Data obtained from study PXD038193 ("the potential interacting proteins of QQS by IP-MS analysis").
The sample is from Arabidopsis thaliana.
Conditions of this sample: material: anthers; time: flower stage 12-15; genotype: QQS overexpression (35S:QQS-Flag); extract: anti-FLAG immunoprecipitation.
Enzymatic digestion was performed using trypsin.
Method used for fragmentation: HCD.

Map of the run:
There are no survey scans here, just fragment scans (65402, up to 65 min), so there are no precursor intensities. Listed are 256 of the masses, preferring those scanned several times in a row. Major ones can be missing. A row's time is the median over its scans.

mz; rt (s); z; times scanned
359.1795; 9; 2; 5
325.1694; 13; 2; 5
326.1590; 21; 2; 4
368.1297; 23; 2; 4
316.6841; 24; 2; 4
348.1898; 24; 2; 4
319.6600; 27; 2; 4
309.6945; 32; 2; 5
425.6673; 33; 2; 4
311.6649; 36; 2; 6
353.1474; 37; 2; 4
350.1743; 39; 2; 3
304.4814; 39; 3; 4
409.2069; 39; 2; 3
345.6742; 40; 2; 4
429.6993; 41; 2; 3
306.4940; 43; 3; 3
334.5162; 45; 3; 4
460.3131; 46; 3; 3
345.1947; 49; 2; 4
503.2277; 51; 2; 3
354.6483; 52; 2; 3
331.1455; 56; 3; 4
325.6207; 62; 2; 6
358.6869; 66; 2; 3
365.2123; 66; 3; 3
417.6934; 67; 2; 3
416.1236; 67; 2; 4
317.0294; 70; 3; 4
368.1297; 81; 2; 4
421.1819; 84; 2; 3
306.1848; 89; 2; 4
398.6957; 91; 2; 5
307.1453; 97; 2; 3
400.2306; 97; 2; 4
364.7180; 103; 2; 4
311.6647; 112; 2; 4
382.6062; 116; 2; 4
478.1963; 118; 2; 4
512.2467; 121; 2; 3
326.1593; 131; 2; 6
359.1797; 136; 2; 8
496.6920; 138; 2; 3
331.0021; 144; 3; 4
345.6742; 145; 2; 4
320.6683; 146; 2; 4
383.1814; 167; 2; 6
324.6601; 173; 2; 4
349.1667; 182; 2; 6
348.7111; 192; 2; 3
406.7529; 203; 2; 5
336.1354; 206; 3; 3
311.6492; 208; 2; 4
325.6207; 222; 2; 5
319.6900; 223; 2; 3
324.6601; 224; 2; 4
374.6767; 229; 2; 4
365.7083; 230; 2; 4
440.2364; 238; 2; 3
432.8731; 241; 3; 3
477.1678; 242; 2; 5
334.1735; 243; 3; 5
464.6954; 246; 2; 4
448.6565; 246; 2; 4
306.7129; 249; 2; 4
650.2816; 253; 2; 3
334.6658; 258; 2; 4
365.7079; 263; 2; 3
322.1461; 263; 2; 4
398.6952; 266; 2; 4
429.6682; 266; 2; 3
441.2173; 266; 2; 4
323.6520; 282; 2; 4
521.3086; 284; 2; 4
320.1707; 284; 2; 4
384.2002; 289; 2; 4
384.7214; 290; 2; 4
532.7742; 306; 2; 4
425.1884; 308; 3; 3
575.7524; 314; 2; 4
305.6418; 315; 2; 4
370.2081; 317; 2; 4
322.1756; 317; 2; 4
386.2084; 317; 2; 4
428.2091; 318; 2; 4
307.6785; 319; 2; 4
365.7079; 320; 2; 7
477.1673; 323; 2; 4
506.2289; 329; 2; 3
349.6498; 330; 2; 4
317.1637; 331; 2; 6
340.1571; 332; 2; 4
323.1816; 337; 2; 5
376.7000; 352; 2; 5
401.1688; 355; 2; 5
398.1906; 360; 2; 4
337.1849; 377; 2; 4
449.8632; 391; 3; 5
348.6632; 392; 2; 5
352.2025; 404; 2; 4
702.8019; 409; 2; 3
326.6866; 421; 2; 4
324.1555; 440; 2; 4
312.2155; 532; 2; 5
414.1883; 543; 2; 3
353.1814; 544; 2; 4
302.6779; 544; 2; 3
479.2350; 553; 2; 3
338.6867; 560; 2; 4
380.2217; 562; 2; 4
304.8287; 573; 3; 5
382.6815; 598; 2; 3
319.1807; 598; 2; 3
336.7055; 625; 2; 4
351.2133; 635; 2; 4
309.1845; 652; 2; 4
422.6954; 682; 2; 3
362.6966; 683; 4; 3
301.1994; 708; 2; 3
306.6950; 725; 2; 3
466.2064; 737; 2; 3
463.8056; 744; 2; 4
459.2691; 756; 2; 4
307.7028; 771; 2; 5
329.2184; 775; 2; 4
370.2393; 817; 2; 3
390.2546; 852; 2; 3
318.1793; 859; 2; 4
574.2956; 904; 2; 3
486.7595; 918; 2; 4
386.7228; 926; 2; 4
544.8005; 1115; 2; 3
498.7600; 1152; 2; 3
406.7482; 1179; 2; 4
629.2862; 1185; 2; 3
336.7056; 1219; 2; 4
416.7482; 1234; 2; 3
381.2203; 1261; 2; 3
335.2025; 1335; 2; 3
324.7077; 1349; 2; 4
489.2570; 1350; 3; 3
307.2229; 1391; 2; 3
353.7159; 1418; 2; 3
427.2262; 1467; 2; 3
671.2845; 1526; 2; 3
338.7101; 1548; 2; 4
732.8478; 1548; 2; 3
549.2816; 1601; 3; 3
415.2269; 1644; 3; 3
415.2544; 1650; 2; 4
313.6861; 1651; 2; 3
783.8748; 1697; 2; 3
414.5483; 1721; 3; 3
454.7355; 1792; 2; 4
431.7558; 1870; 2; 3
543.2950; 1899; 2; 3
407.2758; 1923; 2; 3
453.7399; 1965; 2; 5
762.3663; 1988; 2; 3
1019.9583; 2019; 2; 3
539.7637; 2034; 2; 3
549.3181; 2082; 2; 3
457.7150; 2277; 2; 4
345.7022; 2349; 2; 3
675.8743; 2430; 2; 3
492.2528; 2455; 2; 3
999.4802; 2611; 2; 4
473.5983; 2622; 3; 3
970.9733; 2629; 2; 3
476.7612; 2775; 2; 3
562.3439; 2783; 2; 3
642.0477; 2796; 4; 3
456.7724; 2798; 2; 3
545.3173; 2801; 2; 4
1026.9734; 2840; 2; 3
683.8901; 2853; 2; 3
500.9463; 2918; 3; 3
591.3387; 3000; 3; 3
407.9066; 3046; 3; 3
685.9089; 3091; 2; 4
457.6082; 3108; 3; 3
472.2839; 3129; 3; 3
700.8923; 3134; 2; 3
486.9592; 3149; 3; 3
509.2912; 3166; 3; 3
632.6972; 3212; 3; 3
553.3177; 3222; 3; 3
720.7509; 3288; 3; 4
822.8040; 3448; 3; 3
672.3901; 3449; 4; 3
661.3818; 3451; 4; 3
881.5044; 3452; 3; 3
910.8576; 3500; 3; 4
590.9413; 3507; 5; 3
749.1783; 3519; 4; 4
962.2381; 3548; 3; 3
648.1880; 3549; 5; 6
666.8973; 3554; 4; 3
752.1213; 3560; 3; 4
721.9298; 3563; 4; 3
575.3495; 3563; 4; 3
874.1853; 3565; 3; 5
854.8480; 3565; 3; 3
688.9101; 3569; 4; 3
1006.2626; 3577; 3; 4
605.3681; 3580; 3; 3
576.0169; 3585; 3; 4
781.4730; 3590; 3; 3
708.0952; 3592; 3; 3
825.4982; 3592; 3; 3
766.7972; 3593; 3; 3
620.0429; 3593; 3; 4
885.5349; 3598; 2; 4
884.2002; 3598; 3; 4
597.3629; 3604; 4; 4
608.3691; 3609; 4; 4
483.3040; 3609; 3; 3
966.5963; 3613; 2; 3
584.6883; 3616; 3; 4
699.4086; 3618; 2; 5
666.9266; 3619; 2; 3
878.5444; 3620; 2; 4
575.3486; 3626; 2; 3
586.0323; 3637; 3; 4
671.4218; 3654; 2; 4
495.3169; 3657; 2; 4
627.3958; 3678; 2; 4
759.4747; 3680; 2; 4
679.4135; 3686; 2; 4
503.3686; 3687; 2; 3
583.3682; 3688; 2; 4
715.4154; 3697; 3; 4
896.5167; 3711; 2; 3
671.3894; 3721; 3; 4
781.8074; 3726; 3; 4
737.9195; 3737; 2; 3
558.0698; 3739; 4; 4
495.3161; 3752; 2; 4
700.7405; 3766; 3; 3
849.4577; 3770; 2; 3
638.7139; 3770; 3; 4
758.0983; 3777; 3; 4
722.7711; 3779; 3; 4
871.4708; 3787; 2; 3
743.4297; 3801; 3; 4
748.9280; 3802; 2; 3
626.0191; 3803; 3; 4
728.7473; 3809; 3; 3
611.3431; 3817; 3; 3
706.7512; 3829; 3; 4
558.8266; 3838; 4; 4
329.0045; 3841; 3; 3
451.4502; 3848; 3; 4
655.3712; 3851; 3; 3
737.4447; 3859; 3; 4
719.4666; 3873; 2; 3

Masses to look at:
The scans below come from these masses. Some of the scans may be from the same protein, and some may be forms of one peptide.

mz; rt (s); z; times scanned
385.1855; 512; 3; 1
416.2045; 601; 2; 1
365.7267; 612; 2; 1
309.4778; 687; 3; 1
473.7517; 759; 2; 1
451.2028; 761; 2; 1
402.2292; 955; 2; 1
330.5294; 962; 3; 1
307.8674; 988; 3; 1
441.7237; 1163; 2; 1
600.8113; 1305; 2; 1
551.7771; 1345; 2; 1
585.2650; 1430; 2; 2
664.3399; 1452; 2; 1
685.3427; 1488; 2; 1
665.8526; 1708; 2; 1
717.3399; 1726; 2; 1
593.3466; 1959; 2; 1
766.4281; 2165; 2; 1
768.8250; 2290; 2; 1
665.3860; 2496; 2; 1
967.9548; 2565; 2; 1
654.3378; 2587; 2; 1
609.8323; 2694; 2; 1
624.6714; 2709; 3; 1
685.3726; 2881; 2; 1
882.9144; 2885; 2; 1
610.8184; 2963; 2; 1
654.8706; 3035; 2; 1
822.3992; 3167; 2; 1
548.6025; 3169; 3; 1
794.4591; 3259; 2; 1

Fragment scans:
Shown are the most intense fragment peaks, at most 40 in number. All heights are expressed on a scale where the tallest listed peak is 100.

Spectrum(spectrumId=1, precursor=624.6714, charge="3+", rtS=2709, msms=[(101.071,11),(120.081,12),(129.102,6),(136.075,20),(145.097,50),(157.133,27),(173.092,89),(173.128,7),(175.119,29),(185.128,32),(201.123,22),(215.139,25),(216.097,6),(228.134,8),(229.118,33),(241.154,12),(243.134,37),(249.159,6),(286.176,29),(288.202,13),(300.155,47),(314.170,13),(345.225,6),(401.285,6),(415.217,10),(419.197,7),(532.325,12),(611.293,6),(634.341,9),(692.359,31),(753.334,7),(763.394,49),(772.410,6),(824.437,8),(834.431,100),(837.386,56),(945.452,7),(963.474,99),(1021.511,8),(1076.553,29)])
Shortlist:
1) GASLYLTTQLHAVGDGLR (0.90)
Interpreted peaks: 101.07 a2, 136.08 immonium Y, 175.12 y1, 216.10 b3, 288.20 y2, 345.23 y3, 634.34 y12++, 772.41 y14++, 824.44 y8
Probable co-eluting peptide: TAIEAAC[Carbamidomethyl]MLLR/2 at m/z 624.83, with 173.09 b2, 286.18 b3, 401.29 y3, 415.22 b4, 532.33 y4, 692.36 y5, 763.39 y6, 834.43 y7, 963.47 y8, 1076.55 y9

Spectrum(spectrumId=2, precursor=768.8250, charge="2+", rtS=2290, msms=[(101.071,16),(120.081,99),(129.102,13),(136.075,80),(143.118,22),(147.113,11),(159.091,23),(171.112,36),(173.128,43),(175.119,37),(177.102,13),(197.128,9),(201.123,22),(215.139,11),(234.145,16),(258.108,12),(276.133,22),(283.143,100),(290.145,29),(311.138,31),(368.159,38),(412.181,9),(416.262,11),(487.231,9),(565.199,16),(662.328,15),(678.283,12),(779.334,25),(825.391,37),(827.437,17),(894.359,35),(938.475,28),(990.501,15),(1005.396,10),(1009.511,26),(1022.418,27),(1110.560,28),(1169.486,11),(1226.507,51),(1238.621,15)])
Shortlist:
1) FYGFQDTLC[Carbamidomethyl]DDR (0.99)
Interpreted peaks: 101.07 immonium Q, 120.08 immonium F, 136.08 immonium Y, 175.12 y1, 197.13 internal TL-H2O, 215.14 internal TL, 276.13 internal FQ, 283.14 a2, 290.15 y2, 311.14 b2, 368.16 b3, 565.20 y4, 678.28 y5, 779.33 y6, 894.36 y7, 1005.40 y8-NH3, 1022.42 y8, 1169.49 y9, 1226.51 y10

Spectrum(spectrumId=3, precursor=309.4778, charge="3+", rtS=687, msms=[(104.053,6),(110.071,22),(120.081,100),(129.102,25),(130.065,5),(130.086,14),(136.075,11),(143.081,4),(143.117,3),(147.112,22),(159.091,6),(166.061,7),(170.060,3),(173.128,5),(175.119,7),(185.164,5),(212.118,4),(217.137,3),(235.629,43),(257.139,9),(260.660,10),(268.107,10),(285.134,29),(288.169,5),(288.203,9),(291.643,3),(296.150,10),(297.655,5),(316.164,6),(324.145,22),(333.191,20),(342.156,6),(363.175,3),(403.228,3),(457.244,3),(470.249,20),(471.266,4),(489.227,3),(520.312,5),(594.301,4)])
Shortlist:
1) GGSMHFYK (0.99)
Interpreted peaks: 104.05 immonium M, 110.07 immonium H, 120.08 immonium F, 129.10 y1-H2O, 130.09 y1-NH3, 136.08 immonium Y, 147.11 y1, 297.66 y4++, 363.18 y5++, 457.24 y3, 594.30 y4

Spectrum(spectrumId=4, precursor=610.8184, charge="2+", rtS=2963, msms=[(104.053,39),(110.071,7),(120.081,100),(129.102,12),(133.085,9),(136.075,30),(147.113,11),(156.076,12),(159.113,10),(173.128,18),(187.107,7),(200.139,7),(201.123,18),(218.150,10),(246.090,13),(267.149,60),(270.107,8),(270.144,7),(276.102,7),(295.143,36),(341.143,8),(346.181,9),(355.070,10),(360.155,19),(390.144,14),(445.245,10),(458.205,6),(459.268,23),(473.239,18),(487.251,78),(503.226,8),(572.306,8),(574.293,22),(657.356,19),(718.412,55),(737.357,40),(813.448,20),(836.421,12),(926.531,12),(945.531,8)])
Shortlist:
1) SGMNIPFDIVK (0.50)
Interpreted peaks: 104.05 immonium M, 120.08 immonium F, 129.10 y1-H2O, 147.11 y1, 276.10 b3, 360.16 internal PFD, 390.14 b4, 473.24 internal IPFD, 503.23 b5, 572.31 internal PFDIV, 718.41 y6, 945.53 y8

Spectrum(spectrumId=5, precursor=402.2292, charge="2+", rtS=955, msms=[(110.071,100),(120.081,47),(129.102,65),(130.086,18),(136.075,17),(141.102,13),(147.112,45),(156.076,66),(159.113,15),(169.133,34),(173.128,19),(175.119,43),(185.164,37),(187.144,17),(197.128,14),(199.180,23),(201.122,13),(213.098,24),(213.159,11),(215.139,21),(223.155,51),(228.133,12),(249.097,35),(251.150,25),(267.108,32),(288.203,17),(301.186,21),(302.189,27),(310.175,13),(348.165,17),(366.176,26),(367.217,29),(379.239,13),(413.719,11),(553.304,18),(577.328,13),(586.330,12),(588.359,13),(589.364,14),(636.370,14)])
Shortlist:
1) HILNLGH (0.85)
Interpreted peaks: 110.07 immonium H, 156.08 y1, 213.10 y2, 223.16 a2, 251.15 b2, 553.30 y5

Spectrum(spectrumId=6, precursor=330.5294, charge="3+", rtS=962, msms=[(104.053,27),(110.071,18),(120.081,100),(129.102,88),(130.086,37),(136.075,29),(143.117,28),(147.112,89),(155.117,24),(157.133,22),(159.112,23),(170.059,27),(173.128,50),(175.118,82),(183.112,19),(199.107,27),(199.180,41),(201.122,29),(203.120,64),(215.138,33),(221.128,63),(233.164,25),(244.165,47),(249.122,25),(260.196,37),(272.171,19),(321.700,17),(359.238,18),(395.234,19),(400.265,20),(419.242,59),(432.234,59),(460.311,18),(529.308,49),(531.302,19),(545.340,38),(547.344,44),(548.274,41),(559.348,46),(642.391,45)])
Shortlist:
1) VTFIEKPR (0.99)
Interpreted peaks: 120.08 immonium F, 173.13 a2, 175.12 y1, 183.11 b2-H2O, 201.12 b2, 272.17 y2, 321.70 y5++, 395.23 y6++, 400.27 y3, 529.31 y4, 642.39 y5

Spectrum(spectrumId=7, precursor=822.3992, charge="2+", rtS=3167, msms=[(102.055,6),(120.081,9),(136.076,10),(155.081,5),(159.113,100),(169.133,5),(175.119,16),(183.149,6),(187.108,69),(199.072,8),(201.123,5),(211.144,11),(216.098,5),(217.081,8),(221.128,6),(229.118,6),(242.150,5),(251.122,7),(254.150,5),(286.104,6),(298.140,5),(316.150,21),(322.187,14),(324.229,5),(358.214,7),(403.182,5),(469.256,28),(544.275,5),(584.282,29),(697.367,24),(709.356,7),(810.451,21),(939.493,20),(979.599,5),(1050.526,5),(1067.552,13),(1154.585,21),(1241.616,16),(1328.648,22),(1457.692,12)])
Shortlist:
1) SVESSSQELLDFFR (0.99)
Interpreted peaks: 102.06 immonium E, 120.08 immonium F, 159.11 a2, 175.12 y1, 187.11 b2, 199.07 internal ES-H2O, 201.12 internal VE-CO, 216.10 internal SQ, 217.08 internal ES, 229.12 internal VE, 298.14 b3-H2O, 316.15 b3, 322.19 y2, 403.18 b4, 469.26 y3, 584.28 y4, 697.37 y5, 810.45 y6, 939.49 y7, 1050.53 y8-NH3, 1067.55 y8, 1154.59 y9, 1241.62 y10, 1328.65 y11, 1457.69 y12

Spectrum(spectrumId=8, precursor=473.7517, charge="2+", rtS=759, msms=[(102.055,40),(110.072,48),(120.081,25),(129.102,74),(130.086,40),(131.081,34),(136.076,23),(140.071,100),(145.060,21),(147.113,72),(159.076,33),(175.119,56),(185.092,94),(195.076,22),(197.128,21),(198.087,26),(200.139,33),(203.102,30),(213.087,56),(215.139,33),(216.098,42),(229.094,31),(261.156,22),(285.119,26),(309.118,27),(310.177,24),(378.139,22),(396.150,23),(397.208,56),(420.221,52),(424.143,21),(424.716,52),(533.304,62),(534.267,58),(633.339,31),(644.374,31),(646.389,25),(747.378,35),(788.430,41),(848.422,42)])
Shortlist:
1) ASGSGGLLER (0.65)
Interpreted peaks: 102.06 immonium E, 131.08 a2, 159.08 b2, 175.12 y1, 198.09 b3-H2O, 216.10 b3, 285.12 b4-H2O, 644.37 y6, 788.43 y8

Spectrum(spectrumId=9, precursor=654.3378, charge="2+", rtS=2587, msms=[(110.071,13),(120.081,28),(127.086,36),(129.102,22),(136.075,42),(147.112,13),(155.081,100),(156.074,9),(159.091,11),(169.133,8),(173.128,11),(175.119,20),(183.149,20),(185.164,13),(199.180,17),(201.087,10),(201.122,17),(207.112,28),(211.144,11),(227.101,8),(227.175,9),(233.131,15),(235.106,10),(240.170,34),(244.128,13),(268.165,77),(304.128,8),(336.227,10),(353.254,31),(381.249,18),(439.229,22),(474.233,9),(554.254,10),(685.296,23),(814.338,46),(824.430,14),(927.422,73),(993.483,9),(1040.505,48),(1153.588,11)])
Shortlist:
1) GPIILEMDTYR (0.99)
Interpreted peaks: 127.09 a2, 136.08 immonium Y, 155.08 b2, 175.12 y1, 183.15 internal PI-CO, 199.18 internal II-CO, 211.14 internal PI, 227.18 internal II, 240.17 a3, 268.17 b3, 353.25 a4, 381.25 b4, 439.23 y3, 554.25 y4, 685.30 y5, 814.34 y6, 927.42 y7, 1040.51 y8, 1153.59 y9

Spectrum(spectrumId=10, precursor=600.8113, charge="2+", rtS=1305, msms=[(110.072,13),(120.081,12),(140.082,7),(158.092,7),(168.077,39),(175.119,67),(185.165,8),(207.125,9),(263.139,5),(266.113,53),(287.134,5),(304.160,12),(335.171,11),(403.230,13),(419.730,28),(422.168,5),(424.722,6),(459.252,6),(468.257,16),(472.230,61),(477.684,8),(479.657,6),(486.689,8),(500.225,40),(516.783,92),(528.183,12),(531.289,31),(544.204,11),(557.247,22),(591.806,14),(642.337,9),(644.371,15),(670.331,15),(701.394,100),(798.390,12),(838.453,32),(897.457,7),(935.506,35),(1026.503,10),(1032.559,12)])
Shortlist: unassigned

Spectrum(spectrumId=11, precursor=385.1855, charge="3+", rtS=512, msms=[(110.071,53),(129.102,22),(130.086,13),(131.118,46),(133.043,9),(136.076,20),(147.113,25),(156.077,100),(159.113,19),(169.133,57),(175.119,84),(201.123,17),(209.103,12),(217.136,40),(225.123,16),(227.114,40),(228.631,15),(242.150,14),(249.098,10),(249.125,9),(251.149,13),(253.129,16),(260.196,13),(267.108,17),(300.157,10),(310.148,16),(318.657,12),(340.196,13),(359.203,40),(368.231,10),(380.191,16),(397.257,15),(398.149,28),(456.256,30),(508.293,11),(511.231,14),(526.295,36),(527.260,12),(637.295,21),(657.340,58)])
Shortlist:
1) TAHLC[Carbamidomethyl]DPPSR (0.60)
Interpreted peaks: 110.07 immonium H, 133.04 immonium C(cam), 175.12 y1, 228.63 y4++, 310.15 b3, 359.20 y3, 456.26 y4

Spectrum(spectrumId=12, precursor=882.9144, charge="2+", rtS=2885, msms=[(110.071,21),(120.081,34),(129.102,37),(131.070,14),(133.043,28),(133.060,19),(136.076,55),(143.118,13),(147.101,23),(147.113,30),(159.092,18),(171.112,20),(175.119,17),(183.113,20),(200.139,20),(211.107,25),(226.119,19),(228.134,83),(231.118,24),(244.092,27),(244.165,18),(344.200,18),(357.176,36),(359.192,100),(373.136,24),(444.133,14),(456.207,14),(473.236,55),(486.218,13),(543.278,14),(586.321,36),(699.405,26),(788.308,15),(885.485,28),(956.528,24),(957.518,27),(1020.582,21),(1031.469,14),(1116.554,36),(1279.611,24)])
Shortlist:
1) LNEEYC[Carbamidomethyl]AWILNPDK (0.99)
Interpreted peaks: 129.10 y1-H2O, 133.04 immonium C(cam), 136.08 immonium Y, 147.11 y1, 159.09 immonium W, 200.14 a2, 211.11 b2-NH3, 228.13 b2, 244.09 internal NE, 357.18 b3, 359.19 y3, 373.14 internal NEE, 456.21 y4-NH3, 473.24 y4, 486.22 b4, 586.32 y5, 699.41 y6, 885.49 y7, 956.53 y8, 1116.55 y9, 1279.61 y10

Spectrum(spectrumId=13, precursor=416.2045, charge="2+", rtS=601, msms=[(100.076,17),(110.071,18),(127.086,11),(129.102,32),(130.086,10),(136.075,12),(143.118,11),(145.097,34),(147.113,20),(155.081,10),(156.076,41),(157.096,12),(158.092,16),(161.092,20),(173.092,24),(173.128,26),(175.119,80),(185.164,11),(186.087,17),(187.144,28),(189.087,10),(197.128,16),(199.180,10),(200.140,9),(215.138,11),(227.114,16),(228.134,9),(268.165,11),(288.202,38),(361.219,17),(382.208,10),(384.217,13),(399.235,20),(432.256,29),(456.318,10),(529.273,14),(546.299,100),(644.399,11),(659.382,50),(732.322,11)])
Shortlist:
1) VGAGYLDH (0.55)
2) VGEFDHK (0.05)
Interpreted peaks under the best match: 110.07 immonium H, 129.10 a2, 136.08 immonium Y, 156.08 y1, 157.10 b2, 200.14 a3, 228.13 b3, 732.32 y7

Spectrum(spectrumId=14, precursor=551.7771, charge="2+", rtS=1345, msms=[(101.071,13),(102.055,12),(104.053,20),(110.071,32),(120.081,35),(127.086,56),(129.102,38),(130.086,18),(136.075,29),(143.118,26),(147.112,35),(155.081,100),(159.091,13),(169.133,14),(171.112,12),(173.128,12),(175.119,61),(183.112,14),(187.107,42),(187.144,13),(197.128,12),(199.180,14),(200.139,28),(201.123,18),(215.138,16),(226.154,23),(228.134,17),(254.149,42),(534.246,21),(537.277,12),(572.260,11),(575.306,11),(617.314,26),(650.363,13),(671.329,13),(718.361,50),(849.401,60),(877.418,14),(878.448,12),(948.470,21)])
Shortlist:
1) GPVMTWQQR (0.99)
Interpreted peaks: 101.07 immonium Q, 104.05 immonium M, 127.09 a2, 155.08 b2, 159.09 immonium W, 169.13 internal PV-CO, 175.12 y1, 197.13 internal PV, 226.15 a3, 254.15 b3, 617.31 y4, 718.36 y5, 849.40 y6, 948.47 y7

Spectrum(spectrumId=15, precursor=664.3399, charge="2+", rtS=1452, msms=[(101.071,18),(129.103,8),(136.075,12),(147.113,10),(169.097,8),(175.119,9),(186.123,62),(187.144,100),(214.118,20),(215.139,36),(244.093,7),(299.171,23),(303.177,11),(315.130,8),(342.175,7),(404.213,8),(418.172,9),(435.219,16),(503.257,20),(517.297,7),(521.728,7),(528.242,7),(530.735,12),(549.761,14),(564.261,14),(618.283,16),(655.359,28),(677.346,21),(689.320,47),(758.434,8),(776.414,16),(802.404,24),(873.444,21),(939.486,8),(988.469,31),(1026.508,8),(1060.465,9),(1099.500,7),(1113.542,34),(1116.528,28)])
Shortlist:
1) TLSSYVIEGGSSK (0.99)
Interpreted peaks: 129.10 y1-H2O, 136.08 immonium Y, 147.11 y1, 187.14 a2, 215.14 b2, 244.09 internal EGG, 435.22 y5, 564.26 y6, 677.35 y7, 776.41 y8, 939.49 y9, 1026.51 y10, 1113.54 y11

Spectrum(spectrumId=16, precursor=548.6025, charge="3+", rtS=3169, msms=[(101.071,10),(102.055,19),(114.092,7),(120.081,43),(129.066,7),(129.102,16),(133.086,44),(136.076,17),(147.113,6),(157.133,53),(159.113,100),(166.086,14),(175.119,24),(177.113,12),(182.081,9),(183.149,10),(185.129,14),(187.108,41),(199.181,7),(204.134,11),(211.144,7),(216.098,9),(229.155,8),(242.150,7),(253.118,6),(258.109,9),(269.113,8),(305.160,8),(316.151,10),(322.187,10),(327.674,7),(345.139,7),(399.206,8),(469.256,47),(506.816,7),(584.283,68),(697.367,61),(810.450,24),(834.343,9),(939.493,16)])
The same neutral mass as scan 7, in a different charge state and at about the same time. Recurring here: that scan's b3, y1, y2, y3, y4, y5, y6 and y7.
Shortlist:
1) SVESSSQELLDFFR (0.99)
Interpreted peaks: 101.07 immonium Q, 102.06 immonium E, 120.08 immonium F, 159.11 a2, 175.12 y1, 187.11 b2, 216.10 internal SQ, 258.11 internal QE, 305.16 y2-NH3, 316.15 b3, 322.19 y2, 345.14 internal SQE, 469.26 y3, 584.28 y4, 697.37 y5, 810.45 y6, 834.34 b8, 939.49 y7

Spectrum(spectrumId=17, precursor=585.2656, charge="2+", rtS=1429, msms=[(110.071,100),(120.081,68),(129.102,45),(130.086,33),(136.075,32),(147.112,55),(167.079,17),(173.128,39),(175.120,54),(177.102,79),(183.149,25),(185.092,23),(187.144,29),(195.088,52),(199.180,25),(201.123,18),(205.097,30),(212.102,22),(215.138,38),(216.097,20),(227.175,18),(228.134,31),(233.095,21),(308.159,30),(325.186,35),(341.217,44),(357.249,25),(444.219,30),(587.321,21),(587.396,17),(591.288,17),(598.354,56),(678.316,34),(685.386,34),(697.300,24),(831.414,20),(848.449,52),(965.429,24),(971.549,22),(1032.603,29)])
Shortlist:
1) GFGTESFGPDR (0.99)
Interpreted peaks: 120.08 immonium F, 175.12 y1, 177.10 a2, 205.10 b2, 444.22 y4, 591.29 y5, 678.32 y6, 965.43 y9

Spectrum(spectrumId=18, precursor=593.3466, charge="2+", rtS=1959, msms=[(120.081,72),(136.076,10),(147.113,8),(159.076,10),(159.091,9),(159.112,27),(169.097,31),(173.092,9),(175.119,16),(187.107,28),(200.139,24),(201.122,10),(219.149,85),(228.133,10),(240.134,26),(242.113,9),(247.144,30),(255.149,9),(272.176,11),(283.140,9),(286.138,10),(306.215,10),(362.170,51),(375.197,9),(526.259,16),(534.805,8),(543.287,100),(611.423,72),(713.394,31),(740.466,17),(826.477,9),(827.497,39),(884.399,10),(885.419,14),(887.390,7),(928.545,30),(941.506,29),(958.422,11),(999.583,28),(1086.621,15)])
Shortlist:
1) VSATSEPLLLR (0.99)
Interpreted peaks: 159.11 a2, 169.10 b2-H2O, 175.12 y1, 187.11 b2, 240.13 b3-H2O, 306.22 y5++, 534.81 y10-H2O++, 611.42 y5, 740.47 y6, 827.50 y7, 928.55 y8, 999.58 y9, 1086.62 y10
Probable co-eluting peptide: FVDIGIPANNK/2 at m/z 594.33, with 147.11 y1, 247.14 b2, 362.17 b3, 375.20 y3, 543.29 y5, 713.39 y7, 826.48 y8, 941.51 y9

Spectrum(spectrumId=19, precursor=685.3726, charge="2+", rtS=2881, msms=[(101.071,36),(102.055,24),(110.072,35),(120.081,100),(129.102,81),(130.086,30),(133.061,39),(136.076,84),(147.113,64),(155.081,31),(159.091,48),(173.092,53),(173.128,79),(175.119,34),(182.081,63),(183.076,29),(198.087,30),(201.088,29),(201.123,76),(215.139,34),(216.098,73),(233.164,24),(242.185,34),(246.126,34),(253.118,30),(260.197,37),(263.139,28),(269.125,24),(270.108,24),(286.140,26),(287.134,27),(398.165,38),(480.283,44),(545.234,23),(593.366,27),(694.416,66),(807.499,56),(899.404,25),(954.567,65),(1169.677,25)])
Shortlist:
1) EASQFLTLGYIK (0.99)
Interpreted peaks: 101.07 immonium Q, 102.06 a1, 120.08 immonium F, 129.10 y1-H2O, 130.09 y1-NH3, 136.08 immonium Y, 147.11 y1, 173.09 a2, 183.08 b2-H2O, 198.09 internal SQ-H2O, 201.09 b2, 215.14 internal LT, 216.10 internal SQ, 242.19 y2-H2O, 260.20 y2, 269.13 internal ASQ-H2O, 270.11 b3-H2O, 287.13 internal ASQ, 398.17 b4-H2O, 480.28 y4, 545.23 b5-H2O, 593.37 y5, 694.42 y6, 807.50 y7, 954.57 y8

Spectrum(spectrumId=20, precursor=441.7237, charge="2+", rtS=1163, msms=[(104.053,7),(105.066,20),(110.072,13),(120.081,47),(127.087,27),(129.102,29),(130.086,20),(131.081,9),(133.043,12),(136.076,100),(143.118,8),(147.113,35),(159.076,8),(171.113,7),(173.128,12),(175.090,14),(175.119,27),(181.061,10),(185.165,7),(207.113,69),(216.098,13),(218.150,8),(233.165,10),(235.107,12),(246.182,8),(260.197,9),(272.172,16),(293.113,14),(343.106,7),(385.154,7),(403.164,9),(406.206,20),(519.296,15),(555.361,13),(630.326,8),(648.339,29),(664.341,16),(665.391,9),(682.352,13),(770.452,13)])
Shortlist:
1) AYELC[Carbamidomethyl]VK (0.99)
Interpreted peaks: 129.10 y1-H2O, 130.09 y1-NH3, 133.04 immonium C(cam), 136.08 immonium Y, 147.11 y1, 207.11 a2, 235.11 b2, 246.18 y2, 293.11 internal YE, 385.15 internal ELC[Carbamidomethyl]-H2O, 403.16 internal ELC[Carbamidomethyl], 519.30 y4, 630.33 y5-H2O, 648.34 y5

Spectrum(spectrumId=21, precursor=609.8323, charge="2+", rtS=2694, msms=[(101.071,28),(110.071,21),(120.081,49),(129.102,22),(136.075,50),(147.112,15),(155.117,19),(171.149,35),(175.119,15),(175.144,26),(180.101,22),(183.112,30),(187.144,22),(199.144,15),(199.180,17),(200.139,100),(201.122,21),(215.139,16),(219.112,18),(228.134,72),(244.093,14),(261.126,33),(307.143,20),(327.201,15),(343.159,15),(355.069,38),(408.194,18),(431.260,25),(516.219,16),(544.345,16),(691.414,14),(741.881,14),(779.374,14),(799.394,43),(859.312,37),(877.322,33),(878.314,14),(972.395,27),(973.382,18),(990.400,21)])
Shortlist:
1) VVQLMLLDC[Carbamidomethyl]K (0.90)
Interpreted peaks: 101.07 immonium Q, 129.10 y1-H2O, 147.11 y1, 171.15 a2, 199.14 b2, 307.14 y2, 327.20 b3, 779.37 y6

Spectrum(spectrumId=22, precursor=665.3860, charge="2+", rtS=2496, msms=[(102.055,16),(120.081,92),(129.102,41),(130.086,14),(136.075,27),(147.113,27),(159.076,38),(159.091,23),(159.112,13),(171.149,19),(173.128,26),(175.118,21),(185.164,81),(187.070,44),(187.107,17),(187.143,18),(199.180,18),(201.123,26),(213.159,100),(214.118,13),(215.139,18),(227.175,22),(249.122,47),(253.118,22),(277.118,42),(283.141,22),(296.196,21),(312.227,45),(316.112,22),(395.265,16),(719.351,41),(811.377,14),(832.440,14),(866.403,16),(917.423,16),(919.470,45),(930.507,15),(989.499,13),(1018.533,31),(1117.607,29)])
Shortlist:
1) VIVVSIGEDIASK (0.99)
Interpreted peaks: 102.06 immonium E, 129.10 y1-H2O, 130.09 y1-NH3, 147.11 y1, 185.16 a2, 213.16 b2, 312.23 b3, 719.35 y7, 832.44 y8, 919.47 y9, 1018.53 y10, 1117.61 y11

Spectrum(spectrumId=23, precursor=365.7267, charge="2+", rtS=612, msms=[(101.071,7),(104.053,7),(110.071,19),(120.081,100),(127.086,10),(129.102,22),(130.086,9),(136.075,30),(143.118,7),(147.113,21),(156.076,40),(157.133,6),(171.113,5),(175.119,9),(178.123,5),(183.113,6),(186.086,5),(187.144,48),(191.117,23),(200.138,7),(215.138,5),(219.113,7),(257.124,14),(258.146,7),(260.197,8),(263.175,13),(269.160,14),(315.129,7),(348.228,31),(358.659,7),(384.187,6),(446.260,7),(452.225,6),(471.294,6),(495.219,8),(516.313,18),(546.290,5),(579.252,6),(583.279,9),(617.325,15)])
Shortlist:
1) TINAAIK (0.85)
Interpreted peaks: 129.10 y1-H2O, 130.09 y1-NH3, 147.11 y1, 187.14 a2, 215.14 b2, 260.20 y2, 516.31 y5

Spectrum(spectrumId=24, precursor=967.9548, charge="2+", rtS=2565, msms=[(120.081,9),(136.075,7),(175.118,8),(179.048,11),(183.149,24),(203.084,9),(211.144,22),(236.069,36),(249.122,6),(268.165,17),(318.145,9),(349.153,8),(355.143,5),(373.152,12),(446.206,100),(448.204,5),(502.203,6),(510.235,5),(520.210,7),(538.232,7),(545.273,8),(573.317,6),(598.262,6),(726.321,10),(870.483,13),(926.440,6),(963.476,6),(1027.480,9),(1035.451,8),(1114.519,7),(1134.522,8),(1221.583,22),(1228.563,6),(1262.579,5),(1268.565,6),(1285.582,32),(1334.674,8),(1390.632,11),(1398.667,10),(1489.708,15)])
Shortlist:
1) ESSFYGGHGIVGAQVPLGC[Carbamidomethyl] (0.90)
Interpreted peaks: 120.08 immonium F, 136.08 immonium Y, 179.05 y1, 183.15 internal PL-CO, 211.14 internal PL, 236.07 y2, 268.17 internal PLG, 349.15 y3, 446.21 y4, 545.27 y5, 1035.45 b10, 1134.52 b11, 1262.58 b13, 1390.63 b14, 1489.71 b15

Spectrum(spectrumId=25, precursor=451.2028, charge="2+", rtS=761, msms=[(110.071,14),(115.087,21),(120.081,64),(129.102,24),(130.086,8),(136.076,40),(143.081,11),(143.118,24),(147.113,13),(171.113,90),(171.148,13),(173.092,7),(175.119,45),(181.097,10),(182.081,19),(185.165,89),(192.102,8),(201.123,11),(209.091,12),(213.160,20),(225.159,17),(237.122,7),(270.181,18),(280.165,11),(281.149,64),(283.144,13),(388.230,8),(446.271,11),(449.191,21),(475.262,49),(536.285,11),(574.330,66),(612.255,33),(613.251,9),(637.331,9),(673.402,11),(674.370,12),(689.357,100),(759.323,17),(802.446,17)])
Shortlist:
1) AAFYNC[Carbamidomethyl]R (0.95)
Interpreted peaks: 115.09 a2, 120.08 immonium F, 136.08 immonium Y, 143.08 b2, 175.12 y1, 449.19 y3, 612.26 y4, 759.32 y5

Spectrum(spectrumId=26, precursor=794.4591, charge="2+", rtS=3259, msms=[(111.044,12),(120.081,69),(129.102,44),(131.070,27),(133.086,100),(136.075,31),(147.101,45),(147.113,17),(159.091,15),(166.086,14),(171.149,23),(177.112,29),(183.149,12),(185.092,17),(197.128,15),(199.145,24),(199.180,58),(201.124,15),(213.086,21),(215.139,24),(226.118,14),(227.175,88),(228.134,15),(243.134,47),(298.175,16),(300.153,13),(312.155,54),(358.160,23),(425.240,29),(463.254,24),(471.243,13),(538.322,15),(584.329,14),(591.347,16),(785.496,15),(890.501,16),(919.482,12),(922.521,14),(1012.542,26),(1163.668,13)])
Shortlist:
1) DPVLLQSLGLLEYK (0.90)
Interpreted peaks: 129.10 y1-H2O, 136.08 immonium Y, 147.11 y1, 185.09 a2, 213.09 b2, 312.16 b3, 425.24 b4, 538.32 b5, 922.52 y8, 1163.67 y10

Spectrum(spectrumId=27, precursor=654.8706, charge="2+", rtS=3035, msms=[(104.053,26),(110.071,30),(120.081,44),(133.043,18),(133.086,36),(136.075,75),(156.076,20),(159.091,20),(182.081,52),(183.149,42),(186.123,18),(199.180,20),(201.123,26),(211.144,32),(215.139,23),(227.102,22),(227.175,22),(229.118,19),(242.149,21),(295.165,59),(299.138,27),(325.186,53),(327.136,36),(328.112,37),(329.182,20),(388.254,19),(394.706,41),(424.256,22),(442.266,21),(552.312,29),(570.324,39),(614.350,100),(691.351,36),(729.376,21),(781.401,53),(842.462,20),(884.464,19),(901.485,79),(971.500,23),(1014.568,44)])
Shortlist:
1) QTHPNLPLILY (0.99)
Interpreted peaks: 110.07 immonium H, 136.08 immonium Y, 182.08 y1, 295.17 y2, 325.19 internal PNL, 394.71 b7++, 691.35 b6, 884.46 b8-NH3, 901.49 b8, 1014.57 b9

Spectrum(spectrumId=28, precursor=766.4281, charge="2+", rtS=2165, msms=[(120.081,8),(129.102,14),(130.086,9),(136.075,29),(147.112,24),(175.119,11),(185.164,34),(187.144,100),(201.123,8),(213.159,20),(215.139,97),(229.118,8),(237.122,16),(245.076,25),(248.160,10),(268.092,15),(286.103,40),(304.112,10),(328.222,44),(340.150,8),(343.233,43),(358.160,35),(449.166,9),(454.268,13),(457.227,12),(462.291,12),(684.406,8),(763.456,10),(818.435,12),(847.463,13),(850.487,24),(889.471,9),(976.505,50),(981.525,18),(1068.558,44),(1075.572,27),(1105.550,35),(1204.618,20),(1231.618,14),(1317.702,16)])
Shortlist:
1) TILVEEYNVQPVK (0.90)
Interpreted peaks: 129.10 y1-H2O, 130.09 y1-NH3, 136.08 immonium Y, 147.11 y1, 185.16 internal LV-CO, 187.14 a2, 201.12 internal VE-CO, 213.16 internal LV, 215.14 b2, 229.12 internal VE, 328.22 b3, 343.23 y3, 454.27 y4-NH3, 684.41 y6, 847.46 y7, 976.51 y8, 1105.55 y9, 1204.62 y10, 1317.70 y11
Probable co-eluting peptide: EDLVVSASLDQTVR/2 at m/z 766.40, with 175.12 y1, 245.08 b2, 358.16 b3, 457.23 b4, 818.44 y7, 889.47 y8, 1075.57 y10

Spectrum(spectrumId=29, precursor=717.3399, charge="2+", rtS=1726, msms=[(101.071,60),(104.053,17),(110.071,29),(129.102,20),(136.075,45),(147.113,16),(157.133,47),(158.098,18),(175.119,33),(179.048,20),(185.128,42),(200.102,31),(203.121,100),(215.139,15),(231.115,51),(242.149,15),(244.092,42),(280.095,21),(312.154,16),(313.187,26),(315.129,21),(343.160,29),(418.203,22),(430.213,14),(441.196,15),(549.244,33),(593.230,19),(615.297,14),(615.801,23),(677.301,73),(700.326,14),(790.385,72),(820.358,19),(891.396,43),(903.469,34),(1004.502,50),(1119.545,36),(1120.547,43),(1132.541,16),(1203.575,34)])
Shortlist:
1) MVAGAIANLC[Carbamidomethyl]GNDK (0.90)
Interpreted peaks: 104.05 immonium M, 129.10 y1-H2O, 147.11 y1, 200.10 internal AGA, 203.12 a2, 231.12 b2, 242.15 internal GAI, 430.21 b5, 593.23 y5, 820.36 y7, 891.40 y8, 1132.54 y11, 1203.58 y12
Probable co-eluting peptide: IAQDTLIQMNER/2 at m/z 716.37, with 175.12 y1, 185.13 b2, 313.19 b3, 418.20 y3, 549.24 y4, 677.30 y5, 790.39 y6, 903.47 y7, 1119.55 y9

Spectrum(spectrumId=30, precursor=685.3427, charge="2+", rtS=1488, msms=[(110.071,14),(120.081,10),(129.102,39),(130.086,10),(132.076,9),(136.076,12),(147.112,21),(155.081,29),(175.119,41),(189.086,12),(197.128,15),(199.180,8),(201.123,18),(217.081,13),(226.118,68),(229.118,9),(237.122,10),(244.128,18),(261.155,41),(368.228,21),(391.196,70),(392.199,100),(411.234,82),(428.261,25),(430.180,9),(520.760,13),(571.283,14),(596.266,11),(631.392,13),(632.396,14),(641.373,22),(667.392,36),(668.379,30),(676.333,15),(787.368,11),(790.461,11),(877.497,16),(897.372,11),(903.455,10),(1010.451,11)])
Shortlist:
1) EVTHEWDLVNK (0.99)
Interpreted peaks: 110.07 immonium H, 129.10 y1-H2O, 130.09 y1-NH3, 147.11 y1, 201.12 a2, 229.12 b2, 244.13 y2-NH3, 261.16 y2, 520.76 y8++, 571.28 y9++, 596.27 b5, 676.33 prec-H2O++, 897.37 b7, 903.46 y7, 1010.45 b8

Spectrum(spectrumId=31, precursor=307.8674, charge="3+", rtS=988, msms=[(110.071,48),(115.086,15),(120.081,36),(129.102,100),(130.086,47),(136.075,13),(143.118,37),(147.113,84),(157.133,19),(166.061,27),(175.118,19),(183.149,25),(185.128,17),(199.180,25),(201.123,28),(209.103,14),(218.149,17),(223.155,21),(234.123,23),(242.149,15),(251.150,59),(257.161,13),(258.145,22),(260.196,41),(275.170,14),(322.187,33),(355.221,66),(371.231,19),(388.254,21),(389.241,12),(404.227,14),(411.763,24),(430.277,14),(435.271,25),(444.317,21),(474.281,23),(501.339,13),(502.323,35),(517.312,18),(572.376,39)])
Shortlist:
1) VLHALLQK (0.99)
Interpreted peaks: 110.07 immonium H, 129.10 y1-H2O, 130.09 y1-NH3, 147.11 y1, 257.16 y2-H2O, 258.15 y2-NH3, 275.17 y2, 322.19 internal LHA, 355.22 y6++, 371.23 y3-NH3, 388.25 y3, 411.76 y7++, 435.27 internal LHAL, 501.34 y4, 572.38 y5

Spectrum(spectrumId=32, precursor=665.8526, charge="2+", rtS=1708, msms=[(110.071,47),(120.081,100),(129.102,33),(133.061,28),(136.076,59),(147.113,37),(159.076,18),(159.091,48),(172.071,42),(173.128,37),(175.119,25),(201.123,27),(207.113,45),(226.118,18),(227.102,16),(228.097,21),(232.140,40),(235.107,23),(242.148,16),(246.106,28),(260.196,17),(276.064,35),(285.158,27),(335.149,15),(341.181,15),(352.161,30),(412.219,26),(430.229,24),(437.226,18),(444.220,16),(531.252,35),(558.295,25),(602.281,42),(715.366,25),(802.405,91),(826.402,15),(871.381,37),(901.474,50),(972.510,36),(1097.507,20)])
Shortlist:
1) TGSLAVSLASPDGR (0.99)
Interpreted peaks: 159.08 b2, 175.12 y1, 228.10 b3-H2O, 232.14 y2, 246.11 b3, 341.18 b4-H2O, 412.22 b5-H2O, 430.23 b5, 444.22 y4, 531.25 y5, 715.37 y7, 802.41 y8, 901.47 y9, 972.51 y10

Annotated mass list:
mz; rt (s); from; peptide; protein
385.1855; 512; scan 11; TAHLC[Carbamidomethyl]DPPSR (uncertain); E1 ALPHA, if the peptide is right
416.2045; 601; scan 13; VGAGYLDH (uncertain); VPS41, if the peptide is right
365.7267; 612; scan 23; TINAAIK; PME49 (or a close relative)
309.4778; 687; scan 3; GGSMHFYK; E1 ALPHA (or a close relative)
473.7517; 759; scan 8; ASGSGGLLER (uncertain); HEME2, if the peptide is right
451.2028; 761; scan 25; AAFYNC[Carbamidomethyl]R; PME49
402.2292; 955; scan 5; HILNLGH; HEME2 (or a close relative)
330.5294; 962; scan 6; VTFIEKPR; VPS41
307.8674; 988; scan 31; VLHALLQK; HEME2
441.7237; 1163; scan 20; AYELC[Carbamidomethyl]VK; VPS41
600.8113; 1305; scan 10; unknown; -
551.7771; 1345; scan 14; GPVMTWQQR; non-specific serine/threonine protein kinase (A0A384KW53)
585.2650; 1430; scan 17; GFGTESFGPDR; E1 ALPHA
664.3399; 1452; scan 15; TLSSYVIEGGSSK; HEME2
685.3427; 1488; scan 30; EVTHEWDLVNK; HSP90-4
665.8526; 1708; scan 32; TGSLAVSLASPDGR; AHL11
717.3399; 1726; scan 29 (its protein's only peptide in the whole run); MVAGAIANLC[Carbamidomethyl]GNDK; KINUA (or a close relative) (rests on one peptide)
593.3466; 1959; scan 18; VSATSEPLLLR; HEME2
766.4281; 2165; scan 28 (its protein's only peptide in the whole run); TILVEEYNVQPVK; PP2A5 (rests on one peptide)
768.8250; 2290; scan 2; FYGFQDTLC[Carbamidomethyl]DDR; PME49
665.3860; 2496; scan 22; VIVVSIGEDIASK; AHL11
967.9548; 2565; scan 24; ESSFYGGHGIVGAQVPLGC[Carbamidomethyl]; E1 ALPHA
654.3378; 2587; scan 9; GPIILEMDTYR; E1 ALPHA (or a close relative)
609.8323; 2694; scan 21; VVQLMLLDC[Carbamidomethyl]K; VPS41
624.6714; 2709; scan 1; GASLYLTTQLHAVGDGLR; PME49
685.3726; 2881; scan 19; EASQFLTLGYIK; PME49
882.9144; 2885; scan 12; LNEEYC[Carbamidomethyl]AWILNPDK; OTU2
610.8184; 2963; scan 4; SGMNIPFDIVK (uncertain); HEME2, if the peptide is right
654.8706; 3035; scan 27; QTHPNLPLILY; HEME2
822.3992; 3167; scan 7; SVESSSQELLDFFR; E1 ALPHA
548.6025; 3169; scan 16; SVESSSQELLDFFR; E1 ALPHA
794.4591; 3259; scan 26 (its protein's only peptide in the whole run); DPVLLQSLGLLEYK; HCF107 (rests on one peptide)

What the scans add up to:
- Scans 1, 2, 19, 23 and 25: 5 peptides of Probable pectinesterase 49 (PME49, Q9LY18). These scans cover residues 79-85, 185-203, 224-241 and 339-350 of its 361 residues. 1 of the peptides could also come from a close relative.
- Scans 3, 7, 9, 16, 17 and 24: 5 peptides of Pyruvate dehydrogenase E1 component subunit alpha-1, mitochondrial (E1 ALPHA, P52901). These scans cover residues 51-64, 148-155, 157-175, 277-287 and 371-381 of its 389 residues. 2 of the peptides could also come from a close relative. Scan 11 may belong here too.
- Scans 5, 15, 18, 27 and 31: 5 peptides of Uroporphyrinogen decarboxylase 2, chloroplastic (HEME2, O22886). These scans cover residues 48-58, 197-209, 224-231, 283-293 and 365-371 of its 394 residues. 1 of the peptides could also come from a close relative. Scans 4 and 8 may belong here too.
- Scans 6, 20 and 21: 3 peptides of Vacuolar protein sorting-associated protein 41 homolog (VPS41, P93043). These scans cover residues 219-226, 598-607 and 700-706 of its 980 residues. Scan 13 may belong here too.
- Scans 22 and 32: 2 peptides of AT-hook motif nuclear-localized protein 11 (AHL11, Q8L7L5). These scans cover residues 168-180 and 243-256 of its 354 residues.